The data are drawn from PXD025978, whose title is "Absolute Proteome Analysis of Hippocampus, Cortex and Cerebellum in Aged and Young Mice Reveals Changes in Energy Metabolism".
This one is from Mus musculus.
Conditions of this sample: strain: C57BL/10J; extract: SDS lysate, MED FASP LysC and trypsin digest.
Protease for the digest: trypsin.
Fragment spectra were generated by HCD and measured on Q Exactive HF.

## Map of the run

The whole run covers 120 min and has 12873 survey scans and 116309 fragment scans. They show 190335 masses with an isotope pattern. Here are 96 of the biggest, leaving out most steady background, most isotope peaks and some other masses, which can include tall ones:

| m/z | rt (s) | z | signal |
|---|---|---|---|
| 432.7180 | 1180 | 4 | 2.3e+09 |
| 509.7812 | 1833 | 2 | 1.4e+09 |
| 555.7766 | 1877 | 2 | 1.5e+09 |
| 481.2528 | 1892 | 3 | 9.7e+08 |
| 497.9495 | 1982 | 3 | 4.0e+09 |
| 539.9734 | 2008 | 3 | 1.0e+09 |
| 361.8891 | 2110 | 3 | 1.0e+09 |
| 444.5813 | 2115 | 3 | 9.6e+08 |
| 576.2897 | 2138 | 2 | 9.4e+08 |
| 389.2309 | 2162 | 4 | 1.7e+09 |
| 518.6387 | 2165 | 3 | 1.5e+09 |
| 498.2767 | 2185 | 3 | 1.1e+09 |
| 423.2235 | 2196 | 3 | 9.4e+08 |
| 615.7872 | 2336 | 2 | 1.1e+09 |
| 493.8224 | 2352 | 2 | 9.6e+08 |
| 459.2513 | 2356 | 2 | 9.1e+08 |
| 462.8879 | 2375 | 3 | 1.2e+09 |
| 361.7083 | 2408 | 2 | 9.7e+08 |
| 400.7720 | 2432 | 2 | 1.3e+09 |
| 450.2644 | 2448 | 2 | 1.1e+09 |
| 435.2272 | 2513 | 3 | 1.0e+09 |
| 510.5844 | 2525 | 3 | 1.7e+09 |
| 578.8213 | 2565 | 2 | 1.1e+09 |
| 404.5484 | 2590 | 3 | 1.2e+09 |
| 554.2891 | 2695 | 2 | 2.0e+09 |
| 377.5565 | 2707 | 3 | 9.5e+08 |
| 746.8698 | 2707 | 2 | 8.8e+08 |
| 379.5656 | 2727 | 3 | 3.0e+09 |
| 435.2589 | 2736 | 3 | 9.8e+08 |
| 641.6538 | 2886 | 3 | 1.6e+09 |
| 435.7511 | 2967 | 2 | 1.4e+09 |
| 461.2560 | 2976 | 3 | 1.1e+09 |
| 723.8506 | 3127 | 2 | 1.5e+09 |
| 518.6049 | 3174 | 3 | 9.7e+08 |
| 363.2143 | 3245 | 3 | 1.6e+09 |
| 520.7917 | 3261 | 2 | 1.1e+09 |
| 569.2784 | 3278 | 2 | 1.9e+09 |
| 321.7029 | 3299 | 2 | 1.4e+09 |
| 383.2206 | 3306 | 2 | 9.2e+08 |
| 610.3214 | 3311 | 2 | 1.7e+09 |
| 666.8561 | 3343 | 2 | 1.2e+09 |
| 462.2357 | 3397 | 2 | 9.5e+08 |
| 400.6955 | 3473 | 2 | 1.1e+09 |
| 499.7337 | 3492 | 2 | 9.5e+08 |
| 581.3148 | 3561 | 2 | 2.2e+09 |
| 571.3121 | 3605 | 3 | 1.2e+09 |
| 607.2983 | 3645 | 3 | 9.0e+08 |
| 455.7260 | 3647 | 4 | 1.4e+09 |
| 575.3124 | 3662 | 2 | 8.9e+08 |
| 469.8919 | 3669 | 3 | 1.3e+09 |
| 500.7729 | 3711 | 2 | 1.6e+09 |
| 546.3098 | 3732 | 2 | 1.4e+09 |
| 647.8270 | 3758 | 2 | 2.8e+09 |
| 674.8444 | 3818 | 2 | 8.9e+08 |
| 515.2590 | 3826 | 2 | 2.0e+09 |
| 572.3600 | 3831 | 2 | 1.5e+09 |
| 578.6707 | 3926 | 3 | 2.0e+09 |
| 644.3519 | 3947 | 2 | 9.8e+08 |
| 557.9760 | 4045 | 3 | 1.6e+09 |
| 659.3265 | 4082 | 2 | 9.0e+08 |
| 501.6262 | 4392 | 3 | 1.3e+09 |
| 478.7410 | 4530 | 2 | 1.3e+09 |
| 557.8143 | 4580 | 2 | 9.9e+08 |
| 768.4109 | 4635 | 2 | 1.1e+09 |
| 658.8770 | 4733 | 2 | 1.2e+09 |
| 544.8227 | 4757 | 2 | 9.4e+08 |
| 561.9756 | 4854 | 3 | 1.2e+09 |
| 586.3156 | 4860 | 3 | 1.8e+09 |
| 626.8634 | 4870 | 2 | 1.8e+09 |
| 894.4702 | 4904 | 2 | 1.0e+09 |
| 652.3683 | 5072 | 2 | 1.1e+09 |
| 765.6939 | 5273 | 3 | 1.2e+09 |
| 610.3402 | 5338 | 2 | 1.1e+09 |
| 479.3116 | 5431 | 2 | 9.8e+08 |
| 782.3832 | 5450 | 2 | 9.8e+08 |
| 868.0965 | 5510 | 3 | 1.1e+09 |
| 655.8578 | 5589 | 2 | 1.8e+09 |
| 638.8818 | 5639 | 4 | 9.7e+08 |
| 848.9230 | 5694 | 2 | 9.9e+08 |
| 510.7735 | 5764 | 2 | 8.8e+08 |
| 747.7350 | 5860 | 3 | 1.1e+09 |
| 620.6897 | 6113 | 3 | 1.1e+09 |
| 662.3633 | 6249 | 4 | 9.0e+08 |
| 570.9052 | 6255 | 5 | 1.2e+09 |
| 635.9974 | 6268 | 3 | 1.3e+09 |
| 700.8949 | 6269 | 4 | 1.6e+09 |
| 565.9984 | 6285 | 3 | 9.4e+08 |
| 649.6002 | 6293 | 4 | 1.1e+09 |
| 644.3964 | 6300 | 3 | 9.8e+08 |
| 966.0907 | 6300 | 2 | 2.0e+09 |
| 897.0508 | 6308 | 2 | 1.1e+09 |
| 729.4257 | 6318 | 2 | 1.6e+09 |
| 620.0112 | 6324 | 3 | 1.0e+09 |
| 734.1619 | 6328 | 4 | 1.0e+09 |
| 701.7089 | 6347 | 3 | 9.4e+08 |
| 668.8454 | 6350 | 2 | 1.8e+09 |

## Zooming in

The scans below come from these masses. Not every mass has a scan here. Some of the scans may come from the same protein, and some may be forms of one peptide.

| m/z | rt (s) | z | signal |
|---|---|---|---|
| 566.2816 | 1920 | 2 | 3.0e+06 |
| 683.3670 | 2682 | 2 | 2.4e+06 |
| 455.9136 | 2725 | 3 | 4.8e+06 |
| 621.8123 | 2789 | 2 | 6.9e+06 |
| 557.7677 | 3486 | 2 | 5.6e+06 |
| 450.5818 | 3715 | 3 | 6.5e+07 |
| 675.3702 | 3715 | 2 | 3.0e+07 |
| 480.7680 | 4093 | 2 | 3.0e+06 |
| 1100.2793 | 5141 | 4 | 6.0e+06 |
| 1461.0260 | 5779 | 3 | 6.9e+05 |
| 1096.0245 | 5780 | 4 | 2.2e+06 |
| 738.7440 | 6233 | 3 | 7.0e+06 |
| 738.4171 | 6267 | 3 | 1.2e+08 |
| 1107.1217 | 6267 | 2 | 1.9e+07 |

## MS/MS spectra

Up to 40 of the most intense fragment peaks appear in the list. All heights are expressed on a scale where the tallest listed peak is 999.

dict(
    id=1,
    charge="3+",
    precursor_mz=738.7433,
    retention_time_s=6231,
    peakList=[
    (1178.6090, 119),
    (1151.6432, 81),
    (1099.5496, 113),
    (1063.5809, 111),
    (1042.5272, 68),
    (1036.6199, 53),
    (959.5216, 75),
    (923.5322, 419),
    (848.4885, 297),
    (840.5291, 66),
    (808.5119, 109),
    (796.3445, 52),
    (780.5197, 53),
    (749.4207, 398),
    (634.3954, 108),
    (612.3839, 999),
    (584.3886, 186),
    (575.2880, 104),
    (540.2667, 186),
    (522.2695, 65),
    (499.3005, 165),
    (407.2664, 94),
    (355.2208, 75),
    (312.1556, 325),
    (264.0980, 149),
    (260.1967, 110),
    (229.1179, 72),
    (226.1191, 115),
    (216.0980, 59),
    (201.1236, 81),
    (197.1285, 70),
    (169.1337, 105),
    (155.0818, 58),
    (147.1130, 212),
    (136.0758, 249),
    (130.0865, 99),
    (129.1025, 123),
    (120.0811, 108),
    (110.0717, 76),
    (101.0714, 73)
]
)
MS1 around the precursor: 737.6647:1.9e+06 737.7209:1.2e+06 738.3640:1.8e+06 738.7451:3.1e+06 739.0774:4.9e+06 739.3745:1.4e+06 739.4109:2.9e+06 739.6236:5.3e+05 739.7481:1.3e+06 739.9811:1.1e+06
Peptide candidates:
- SRAIAIPVDLDSQVN[Deamidated]NLFLK	highly likely
- SRAIAIPVDLDSQVNN[Deamidated]LFLK	less likely
Protein: Inositol 1,4,5-trisphosphate-gated calcium channel ITPR1 (Itpr1, P11881)
Fragment annotation (best match):
147.1130: y1+
260.1967: y2+
407.2664: y3+
634.3954: y5+
749.4207: y6+
848.4885: y7+
1063.5809: y9+
1178.6090: y10+
499.3005: b5+
612.3839: b6+
355.2208: b7++
808.5119: b8+
923.5322: b9+
1036.6199: b10+
1151.6432: b11+
129.1025: y1-H2O+
130.0865: y1-NH3+
959.5216: y8-NH3+
584.3886: a6+
169.1337: int. PV-CO
197.1285: int. PV
201.1236: int. DL-CO
216.0980: int. SQ
229.1179: int. DL
312.1556: int. PVD
540.2667: int. PVDLD
101.0714: Q immonium
120.0811: F immonium

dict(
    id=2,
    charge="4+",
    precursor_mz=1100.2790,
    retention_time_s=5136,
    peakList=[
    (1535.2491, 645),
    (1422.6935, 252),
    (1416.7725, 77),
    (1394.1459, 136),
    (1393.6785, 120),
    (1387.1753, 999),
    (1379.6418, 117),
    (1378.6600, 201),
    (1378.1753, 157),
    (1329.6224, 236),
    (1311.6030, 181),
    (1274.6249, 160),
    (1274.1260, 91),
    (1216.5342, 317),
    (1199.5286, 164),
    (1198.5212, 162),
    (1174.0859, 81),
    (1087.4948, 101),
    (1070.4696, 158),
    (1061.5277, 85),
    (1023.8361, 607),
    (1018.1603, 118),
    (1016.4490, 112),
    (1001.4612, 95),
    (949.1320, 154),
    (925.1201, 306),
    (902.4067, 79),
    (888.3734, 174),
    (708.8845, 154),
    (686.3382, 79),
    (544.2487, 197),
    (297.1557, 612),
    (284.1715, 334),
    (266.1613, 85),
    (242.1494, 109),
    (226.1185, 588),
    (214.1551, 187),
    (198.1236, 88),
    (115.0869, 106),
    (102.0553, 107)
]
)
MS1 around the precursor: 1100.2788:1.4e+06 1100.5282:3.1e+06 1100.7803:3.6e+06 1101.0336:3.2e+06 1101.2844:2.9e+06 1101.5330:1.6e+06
Peptide candidates:
- QISIDESENAELPQAPEAENSTEQELEPSPPLRQLEDHK	highly likely
Protein: Inositol 1,4,5-trisphosphate-gated calcium channel ITPR1 (Itpr1, P11881)
Fragment annotation:
284.1715: y2+
1416.7725: y12+
708.8845: y12++
1174.0859: y20++
1274.1260: y22++
1387.1753: y24++
925.1201: y24+++
1422.6935: y25++
1535.2491: y27++
1023.8361: y27+++
1061.5277: y28+++
242.1494: b2+
686.3382: b6+
902.4067: b8+
1016.4490: b9+
1087.4948: b10+
1216.5342: b11+
1329.6224: b12+
266.1613: y2-H2O+
1378.1753: y24-H2O++
1378.6600: y24-NH3++
1070.4696: b10-NH3+
1198.5212: b11-H2O+
1311.6030: b12-H2O+
214.1551: a2+
198.1236: int. PQ-CO
226.1185: int. PQ
297.1557: int. PQA
102.0553: E immonium
1199.5286: b11-H2O+ M+1
1274.6249: y22++ M+1

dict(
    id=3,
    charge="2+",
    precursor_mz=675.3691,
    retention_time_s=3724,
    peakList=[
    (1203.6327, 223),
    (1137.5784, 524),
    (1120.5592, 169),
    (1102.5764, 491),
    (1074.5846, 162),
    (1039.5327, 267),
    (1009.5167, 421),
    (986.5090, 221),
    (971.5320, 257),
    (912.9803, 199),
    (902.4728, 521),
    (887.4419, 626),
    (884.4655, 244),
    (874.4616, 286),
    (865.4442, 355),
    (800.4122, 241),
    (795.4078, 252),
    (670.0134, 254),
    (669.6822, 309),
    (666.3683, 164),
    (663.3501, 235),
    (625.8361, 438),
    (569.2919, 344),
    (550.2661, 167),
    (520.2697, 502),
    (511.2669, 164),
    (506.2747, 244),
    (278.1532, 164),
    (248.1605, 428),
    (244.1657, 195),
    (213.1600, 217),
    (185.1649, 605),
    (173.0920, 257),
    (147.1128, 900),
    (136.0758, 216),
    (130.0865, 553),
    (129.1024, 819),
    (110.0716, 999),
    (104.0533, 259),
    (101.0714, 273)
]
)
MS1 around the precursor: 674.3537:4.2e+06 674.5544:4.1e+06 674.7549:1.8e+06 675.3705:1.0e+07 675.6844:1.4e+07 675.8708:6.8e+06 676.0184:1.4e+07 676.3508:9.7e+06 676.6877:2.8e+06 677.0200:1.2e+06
Peptide candidates:
- VLQTLREMMTK	almost certain
Protein: Inositol 1,4,5-trisphosphate-gated calcium channel ITPR1 (Itpr1, P11881)
Fragment annotation:
147.1128: y1+
248.1605: y2+
1009.5167: y8+
1137.5784: y9+
569.2919: y9++
625.8361: y10++
213.1600: b2+
971.5320: b8+
1102.5764: b9+
1203.6327: b10+
129.1024: y1-H2O+
130.0865: y1-NH3+
1120.5592: y9-NH3+
185.1649: a2+
1074.5846: a9+
666.3683: prec-H2O++
101.0714: Q immonium
104.0533: M immonium
Probably mixed in: EAGVERFIHVSHLNASMK, charge 3, m/z 675.68; its peaks: y2+ 278.1532, y5+ 550.2661, y6+ 663.3501, y7+ 800.4122, y8+ 887.4419, b8+ 902.4728, y9+ 986.5090, b9+ 1039.5327

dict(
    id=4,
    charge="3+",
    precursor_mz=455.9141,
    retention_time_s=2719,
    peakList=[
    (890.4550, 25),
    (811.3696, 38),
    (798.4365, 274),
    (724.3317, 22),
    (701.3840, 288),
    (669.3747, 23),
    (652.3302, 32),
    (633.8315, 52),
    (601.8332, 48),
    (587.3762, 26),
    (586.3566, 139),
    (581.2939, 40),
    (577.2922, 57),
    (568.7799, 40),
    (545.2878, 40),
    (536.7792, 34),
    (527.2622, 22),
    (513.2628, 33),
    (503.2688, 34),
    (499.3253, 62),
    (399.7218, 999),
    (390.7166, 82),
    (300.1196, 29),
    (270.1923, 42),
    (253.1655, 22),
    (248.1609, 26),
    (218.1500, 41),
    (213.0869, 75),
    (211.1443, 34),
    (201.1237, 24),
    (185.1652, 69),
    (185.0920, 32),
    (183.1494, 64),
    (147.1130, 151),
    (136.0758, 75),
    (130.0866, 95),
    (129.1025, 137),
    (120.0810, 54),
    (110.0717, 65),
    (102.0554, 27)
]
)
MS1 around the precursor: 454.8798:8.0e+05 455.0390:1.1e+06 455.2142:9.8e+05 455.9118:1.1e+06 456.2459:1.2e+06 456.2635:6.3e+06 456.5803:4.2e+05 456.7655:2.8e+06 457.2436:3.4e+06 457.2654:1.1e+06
Against scan 3, the neutral mass is about 16.00 Da heavier. Recurring here: scan 3's y1+ and y2+. Moved by the same mass, divided by the ion's charge: scan 3's y9++ to 577.2922, y10++ to 633.8315.
Peptide candidates:
- VLQTLREM[Oxidation]MTK	about even
- VLQTLREMM[Oxidation]TK	about even
Protein: Inositol 1,4,5-trisphosphate-gated calcium channel ITPR1 (Itpr1, P11881)
Fragment annotation (best match):
147.1130: y1+
248.1609: y2+
811.3696: y6+
513.2628: y8++
577.2922: y9++
633.8315: y10++
129.1025: y1-H2O+
130.0866: y1-NH3+
545.2878: y9-CH4SO++
568.7799: y9-NH3++
601.8332: y10-CH4SO++
185.1652: a2+
102.0554: E immonium

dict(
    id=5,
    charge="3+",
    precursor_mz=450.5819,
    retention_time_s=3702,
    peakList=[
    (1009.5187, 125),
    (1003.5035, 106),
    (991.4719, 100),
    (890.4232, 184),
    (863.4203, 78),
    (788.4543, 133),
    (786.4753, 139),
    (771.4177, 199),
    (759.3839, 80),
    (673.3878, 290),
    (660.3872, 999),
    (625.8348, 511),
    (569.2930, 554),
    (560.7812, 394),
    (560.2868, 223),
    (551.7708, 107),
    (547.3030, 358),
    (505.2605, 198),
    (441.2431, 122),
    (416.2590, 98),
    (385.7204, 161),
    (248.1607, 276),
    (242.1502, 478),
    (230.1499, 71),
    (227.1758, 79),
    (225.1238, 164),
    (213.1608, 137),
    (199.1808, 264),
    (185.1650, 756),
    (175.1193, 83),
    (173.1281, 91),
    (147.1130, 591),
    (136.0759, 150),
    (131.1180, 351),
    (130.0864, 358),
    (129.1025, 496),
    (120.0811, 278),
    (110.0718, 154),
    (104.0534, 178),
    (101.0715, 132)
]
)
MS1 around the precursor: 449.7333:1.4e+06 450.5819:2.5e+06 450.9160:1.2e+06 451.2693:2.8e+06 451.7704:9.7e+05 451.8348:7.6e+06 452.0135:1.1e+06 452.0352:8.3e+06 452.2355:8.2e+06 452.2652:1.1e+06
Same neutral mass as scan 3, at another charge and at about the same time. Recurring here: that scan's b2+, y1+, y2+, y8+, y9++ and y10++.
Peptide candidates:
- VLQTLREMMTK	almost certain
Protein: Inositol 1,4,5-trisphosphate-gated calcium channel ITPR1 (Itpr1, P11881)
Fragment annotation:
147.1130: y1+
248.1607: y2+
1009.5187: y8+
505.2605: y8++
569.2930: y9++
625.8348: y10++
213.1608: b2+
129.1025: y1-H2O+
130.0864: y1-NH3+
230.1499: y2-H2O+
560.2868: y9-H2O++
560.7812: y9-NH3++
185.1650: a2+
242.1502: int. LQ
101.0715: Q immonium
104.0534: M immonium

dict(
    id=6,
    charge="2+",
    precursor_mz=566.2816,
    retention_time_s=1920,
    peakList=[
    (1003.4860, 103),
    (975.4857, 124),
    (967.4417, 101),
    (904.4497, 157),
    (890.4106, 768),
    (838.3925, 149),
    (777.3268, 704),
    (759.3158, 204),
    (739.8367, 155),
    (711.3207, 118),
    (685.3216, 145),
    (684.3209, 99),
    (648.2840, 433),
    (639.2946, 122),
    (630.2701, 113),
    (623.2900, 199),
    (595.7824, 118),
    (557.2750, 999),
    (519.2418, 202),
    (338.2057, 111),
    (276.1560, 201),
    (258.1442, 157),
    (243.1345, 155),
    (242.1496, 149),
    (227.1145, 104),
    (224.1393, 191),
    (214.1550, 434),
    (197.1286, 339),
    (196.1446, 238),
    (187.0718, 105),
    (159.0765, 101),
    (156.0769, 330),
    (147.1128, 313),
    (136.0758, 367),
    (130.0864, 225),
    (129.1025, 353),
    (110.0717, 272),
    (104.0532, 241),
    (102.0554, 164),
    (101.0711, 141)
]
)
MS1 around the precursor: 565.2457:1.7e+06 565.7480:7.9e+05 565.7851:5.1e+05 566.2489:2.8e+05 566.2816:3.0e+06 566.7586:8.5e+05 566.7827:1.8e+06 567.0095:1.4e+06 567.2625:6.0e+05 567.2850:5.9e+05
Peptide candidates:
- QLLEENEEK	almost certain
Protein: Inositol 1,4,5-trisphosphate-gated calcium channel ITPR1 (Itpr1, P11881)
Fragment annotation:
147.1128: y1+
276.1560: y2+
519.2418: y4+
648.2840: y5+
777.3268: y6+
890.4106: y7+
1003.4860: y8+
242.1496: b2+
129.1025: y1-H2O+
130.0864: y1-NH3+
258.1442: y2-H2O+
630.2701: y5-H2O+
759.3158: y6-H2O+
224.1393: b2-H2O+
338.2057: b3-NH3+
838.3925: b7-H2O+
967.4417: b8-H2O+
101.0711: a1+
214.1550: a2+
557.2750: prec-H2O++
243.1345: int. LE
102.0554: E immonium

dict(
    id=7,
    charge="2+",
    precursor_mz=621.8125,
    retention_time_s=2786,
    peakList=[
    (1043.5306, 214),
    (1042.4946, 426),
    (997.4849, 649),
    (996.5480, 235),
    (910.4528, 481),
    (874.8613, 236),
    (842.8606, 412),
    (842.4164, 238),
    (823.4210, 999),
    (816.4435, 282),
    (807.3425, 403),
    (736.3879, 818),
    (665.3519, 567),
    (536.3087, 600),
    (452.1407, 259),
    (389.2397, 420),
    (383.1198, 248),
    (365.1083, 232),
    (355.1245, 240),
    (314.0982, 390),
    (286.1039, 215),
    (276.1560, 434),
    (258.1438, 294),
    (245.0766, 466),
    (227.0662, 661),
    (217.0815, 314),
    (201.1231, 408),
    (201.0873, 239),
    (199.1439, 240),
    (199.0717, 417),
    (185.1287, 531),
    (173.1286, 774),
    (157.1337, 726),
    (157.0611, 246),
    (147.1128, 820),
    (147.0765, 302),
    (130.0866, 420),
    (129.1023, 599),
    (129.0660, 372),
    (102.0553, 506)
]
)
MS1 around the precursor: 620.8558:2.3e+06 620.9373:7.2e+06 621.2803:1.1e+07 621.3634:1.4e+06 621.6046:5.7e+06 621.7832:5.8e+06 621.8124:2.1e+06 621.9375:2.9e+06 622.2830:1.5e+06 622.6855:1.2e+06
Peptide candidates:
- SLAEVQCHLDK	about even
Protein: Inositol 1,4,5-trisphosphate-gated calcium channel ITPR1 (Itpr1, P11881), if the peptide is right
Fragment annotation:
147.1128: y1+
842.4164: y7+
1042.4946: y9+
201.1231: b2+
129.1023: y1-H2O+
130.0866: y1-NH3+
173.1286: a2+
102.0553: E immonium

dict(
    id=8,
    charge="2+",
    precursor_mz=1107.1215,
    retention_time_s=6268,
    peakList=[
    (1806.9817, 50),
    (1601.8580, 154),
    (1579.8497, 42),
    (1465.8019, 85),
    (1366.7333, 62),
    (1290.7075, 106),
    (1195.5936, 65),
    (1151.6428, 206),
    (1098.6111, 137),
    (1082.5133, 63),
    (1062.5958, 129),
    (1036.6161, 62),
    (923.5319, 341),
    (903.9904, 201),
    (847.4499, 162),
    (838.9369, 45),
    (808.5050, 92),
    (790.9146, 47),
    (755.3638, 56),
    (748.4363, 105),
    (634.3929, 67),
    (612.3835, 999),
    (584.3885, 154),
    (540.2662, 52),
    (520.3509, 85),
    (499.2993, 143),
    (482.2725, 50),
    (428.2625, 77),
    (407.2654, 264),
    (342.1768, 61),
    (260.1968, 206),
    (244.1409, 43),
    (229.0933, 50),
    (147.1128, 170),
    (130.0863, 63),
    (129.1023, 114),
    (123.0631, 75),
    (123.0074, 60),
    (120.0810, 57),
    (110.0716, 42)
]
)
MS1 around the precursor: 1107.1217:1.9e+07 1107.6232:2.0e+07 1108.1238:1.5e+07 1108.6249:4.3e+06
Compared with scan 1, the neutral mass is about 0.98 Da lighter. Shared peaks include scan 1's b8+, b9+, b10+, b11+, y1+, y2+, y3+ and y5+. Shifted by that mass: that scan's y6+ to 748.4363, y9+ to 1062.5958.
Peptide candidates:
- SRAIAIPVDLDSQVNNLFLK	almost certain
Protein: Inositol 1,4,5-trisphosphate-gated calcium channel ITPR1 (Itpr1, P11881)
Fragment annotation:
147.1128: y1+
260.1968: y2+
407.2654: y3+
520.3509: y4+
634.3929: y5+
748.4363: y6+
1062.5958: y9+
1290.7075: y11+
1601.8580: y14+
244.1409: b2+
428.2625: b4+
499.2993: b5+
612.3835: b6+
808.5050: b8+
923.5319: b9+
1036.6161: b10+
1151.6428: b11+
1366.7333: b13+
1465.8019: b14+
1579.8497: b15+
847.4499: b16++
1806.9817: b17+
903.9904: b17++
129.1023: y1-H2O+
130.0863: y1-NH3+
482.2725: b5-NH3+
838.9369: b16-NH3++
584.3885: a6+
1098.6111: prec-NH3++
229.0933: int. NN
342.1768: int. QVN
540.2662: int. PVDLD
120.0810: F immonium

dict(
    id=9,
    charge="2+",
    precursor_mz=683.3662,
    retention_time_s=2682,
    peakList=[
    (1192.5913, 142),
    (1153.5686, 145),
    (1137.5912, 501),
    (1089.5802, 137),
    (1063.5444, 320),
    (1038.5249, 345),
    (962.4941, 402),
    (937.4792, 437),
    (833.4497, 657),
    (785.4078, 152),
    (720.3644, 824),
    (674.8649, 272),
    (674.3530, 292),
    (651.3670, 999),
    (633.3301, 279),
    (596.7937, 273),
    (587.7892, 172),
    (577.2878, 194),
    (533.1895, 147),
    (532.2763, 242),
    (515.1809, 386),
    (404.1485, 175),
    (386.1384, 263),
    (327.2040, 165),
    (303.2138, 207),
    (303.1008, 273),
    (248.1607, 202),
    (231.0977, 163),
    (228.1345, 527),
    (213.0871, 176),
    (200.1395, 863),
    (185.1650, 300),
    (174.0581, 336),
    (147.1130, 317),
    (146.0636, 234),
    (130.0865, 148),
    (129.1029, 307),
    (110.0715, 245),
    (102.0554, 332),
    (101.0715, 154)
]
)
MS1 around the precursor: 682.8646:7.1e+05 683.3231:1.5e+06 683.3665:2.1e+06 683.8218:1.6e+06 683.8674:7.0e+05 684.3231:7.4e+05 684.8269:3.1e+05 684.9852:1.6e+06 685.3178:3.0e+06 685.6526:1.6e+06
Compared with scan 5, this peptide measures about 15.99 Da heavier. Shared peaks include that scan's y1+ and y2+. Moved by the same mass, divided by the ion's charge: scan 5's y9++ to 577.2878.
Peptide candidates:
- VLQTLREM[Oxidation]MTK	about even
- VLQTLREMM[Oxidation]TK	about even
Protein: Inositol 1,4,5-trisphosphate-gated calcium channel ITPR1 (Itpr1, P11881)
Fragment annotation (best match):
147.1130: y1+
248.1607: y2+
1153.5686: y9+
577.2878: y9++
129.1029: y1-H2O+
130.0865: y1-NH3+
185.1650: a2+
651.3670: prec-CH4SO++
674.3530: prec-H2O++
674.8649: prec-NH3++
101.0715: Q immonium
102.0554: E immonium

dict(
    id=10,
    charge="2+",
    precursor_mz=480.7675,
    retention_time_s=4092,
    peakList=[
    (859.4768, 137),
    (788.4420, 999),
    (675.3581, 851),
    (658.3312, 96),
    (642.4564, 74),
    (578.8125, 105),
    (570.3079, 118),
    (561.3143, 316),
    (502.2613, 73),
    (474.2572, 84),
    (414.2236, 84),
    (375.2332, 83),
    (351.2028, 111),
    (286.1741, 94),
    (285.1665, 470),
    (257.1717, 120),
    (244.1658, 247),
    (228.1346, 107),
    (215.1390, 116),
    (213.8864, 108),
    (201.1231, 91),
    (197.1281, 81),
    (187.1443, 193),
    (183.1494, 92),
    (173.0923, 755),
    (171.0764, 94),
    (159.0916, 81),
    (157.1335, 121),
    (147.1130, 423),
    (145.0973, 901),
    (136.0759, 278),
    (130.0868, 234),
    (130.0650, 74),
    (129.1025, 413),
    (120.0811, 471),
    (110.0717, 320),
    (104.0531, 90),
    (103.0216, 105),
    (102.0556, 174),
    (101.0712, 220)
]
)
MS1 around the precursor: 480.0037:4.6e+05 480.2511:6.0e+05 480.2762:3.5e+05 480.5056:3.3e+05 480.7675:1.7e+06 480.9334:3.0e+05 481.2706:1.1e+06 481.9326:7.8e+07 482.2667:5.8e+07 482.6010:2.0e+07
Peptide candidates:
- TALNWRLS	almost certain
Protein: Inositol 1,4,5-trisphosphate-gated calcium channel ITPR1 (Itpr1, P11881)
Fragment annotation:
375.2332: y3+
561.3143: y4+
675.3581: y5+
788.4420: y6+
859.4768: y7+
173.0923: b2+
286.1741: b3+
201.1231: y2-H2O+
658.3312: y5-NH3+
145.0973: a2+
228.1346: int. LN
159.0916: W immonium

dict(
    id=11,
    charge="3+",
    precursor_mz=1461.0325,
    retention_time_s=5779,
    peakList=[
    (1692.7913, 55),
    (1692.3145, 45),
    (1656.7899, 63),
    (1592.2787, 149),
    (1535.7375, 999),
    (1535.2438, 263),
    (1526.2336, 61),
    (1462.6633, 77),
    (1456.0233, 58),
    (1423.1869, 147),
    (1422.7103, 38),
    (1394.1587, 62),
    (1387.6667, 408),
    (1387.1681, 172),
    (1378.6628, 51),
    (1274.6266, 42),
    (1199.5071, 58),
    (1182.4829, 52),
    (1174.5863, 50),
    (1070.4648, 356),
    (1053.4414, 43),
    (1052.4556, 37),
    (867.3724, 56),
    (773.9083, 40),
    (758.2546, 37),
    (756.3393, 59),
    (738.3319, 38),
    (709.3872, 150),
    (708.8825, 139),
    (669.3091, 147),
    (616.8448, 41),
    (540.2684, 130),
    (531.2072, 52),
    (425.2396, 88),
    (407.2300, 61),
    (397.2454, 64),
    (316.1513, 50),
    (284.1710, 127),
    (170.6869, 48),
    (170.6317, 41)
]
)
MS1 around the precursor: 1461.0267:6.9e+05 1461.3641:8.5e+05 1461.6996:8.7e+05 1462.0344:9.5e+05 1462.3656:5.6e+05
Relative to scan 2, the neutral mass is about 17.01 Da lighter. Shared peaks include scan 2's y2+, y12++, y24++ and y27++. Moved by the same mass: scan 2's b10+ to 1070.4648, b11+ to 1199.5071.
Peptide candidates:
- [Gln->pyro-Glu]-QISIDESENAELPQAPEAENSTEQELEPSPPLRQLEDHK	highly likely
Protein: Inositol 1,4,5-trisphosphate-gated calcium channel ITPR1 (Itpr1, P11881)
Fragment annotation:
284.1710: y2+
616.8448: y10++
708.8825: y12++
1387.1681: y24++
1535.2438: y27++
425.2396: b4+
540.2684: b5+
669.3091: b6+
756.3393: b7+
1070.4648: b10+
1199.5071: b11+
1378.6628: y24-NH3++
1526.2336: y27-H2O++
407.2300: b4-H2O+
738.3319: b7-H2O+
867.3724: b8-H2O+
1052.4556: b10-H2O+
1053.4414: b10-NH3+
1182.4829: b11-NH3+
397.2454: a4+
316.1513: int. SID
709.3872: y12++ M+1
1387.6667: y24++ M+1

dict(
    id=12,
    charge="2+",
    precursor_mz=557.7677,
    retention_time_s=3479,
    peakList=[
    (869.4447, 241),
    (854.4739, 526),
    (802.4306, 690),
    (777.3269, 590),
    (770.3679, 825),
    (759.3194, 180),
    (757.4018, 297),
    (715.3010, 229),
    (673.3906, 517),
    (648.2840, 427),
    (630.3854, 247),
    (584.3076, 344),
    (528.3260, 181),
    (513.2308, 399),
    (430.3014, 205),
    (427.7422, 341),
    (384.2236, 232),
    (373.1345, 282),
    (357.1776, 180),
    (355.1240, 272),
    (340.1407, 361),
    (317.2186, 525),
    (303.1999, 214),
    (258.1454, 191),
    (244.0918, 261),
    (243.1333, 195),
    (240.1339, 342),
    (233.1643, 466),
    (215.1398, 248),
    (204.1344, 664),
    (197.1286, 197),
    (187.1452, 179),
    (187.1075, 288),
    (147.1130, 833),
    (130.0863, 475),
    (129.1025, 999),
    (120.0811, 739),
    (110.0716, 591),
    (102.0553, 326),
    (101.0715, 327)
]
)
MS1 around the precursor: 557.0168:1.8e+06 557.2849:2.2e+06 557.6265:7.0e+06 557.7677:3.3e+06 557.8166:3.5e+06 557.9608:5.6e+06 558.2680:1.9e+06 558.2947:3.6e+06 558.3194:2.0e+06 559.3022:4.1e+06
Relative to scan 6, this peptide measures about 17.03 Da lighter. Shared peaks include scan 6's y1+, y5+ and y6+.
Peptide candidates:
- [Gln->pyro-Glu]-QLLEENEEK	highly likely
Protein: Inositol 1,4,5-trisphosphate-gated calcium channel ITPR1 (Itpr1, P11881)
Fragment annotation:
147.1130: y1+
648.2840: y5+
777.3269: y6+
129.1025: y1-H2O+
130.0863: y1-NH3+
258.1454: y2-H2O+
759.3194: y6-H2O+
197.1286: a2+
101.0715: Q immonium
102.0553: E immonium

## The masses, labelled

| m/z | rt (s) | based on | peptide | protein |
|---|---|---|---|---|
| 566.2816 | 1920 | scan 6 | QLLEENEEK | Itpr1 |
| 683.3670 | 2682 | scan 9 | VLQTLREM[Oxidation]MTK (site uncertain) | Itpr1 |
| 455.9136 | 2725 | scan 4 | VLQTLREM[Oxidation]MTK (site uncertain) | Itpr1 |
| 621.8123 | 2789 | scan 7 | SLAEVQCHLDK (only a guess) | Itpr1, if the peptide is right |
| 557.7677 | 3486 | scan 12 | [Gln->pyro-Glu]-QLLEENEEK | Itpr1 |
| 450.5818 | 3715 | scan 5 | VLQTLREMMTK | Itpr1 |
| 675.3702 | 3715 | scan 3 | VLQTLREMMTK | Itpr1 |
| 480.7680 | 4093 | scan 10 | TALNWRLS | Itpr1 |
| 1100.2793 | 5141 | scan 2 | QISIDESENAELPQAPEAENSTEQELEPSPPLRQLEDHK | Itpr1 |
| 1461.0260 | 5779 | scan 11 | [Gln->pyro-Glu]-QISIDESENAELPQAPEAENSTEQELEPSPPLRQLEDHK | Itpr1 |
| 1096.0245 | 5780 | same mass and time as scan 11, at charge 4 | [Gln->pyro-Glu]-QISIDESENAELPQAPEAENSTEQELEPSPPLRQLEDHK | Itpr1 |
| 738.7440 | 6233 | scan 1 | SRAIAIPVDLDSQVN[Deamidated]NLFLK (site uncertain) | Itpr1 |
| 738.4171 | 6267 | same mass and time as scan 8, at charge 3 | SRAIAIPVDLDSQVNNLFLK | Itpr1 |
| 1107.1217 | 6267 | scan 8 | SRAIAIPVDLDSQVNNLFLK | Itpr1 |

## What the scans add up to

- Scans 1, 2, 3, 4, 5, 6, 8, 9, 10, 11 and 12: 5 peptides of Inositol 1,4,5-trisphosphate-gated calcium channel ITPR1 (Itpr1, P11881). These scans cover residues 1545-1564, 1572-1579, 1661-1669, 1674-1684 and 1692-1730 of its 2749 residues. Scan 7 may belong here too.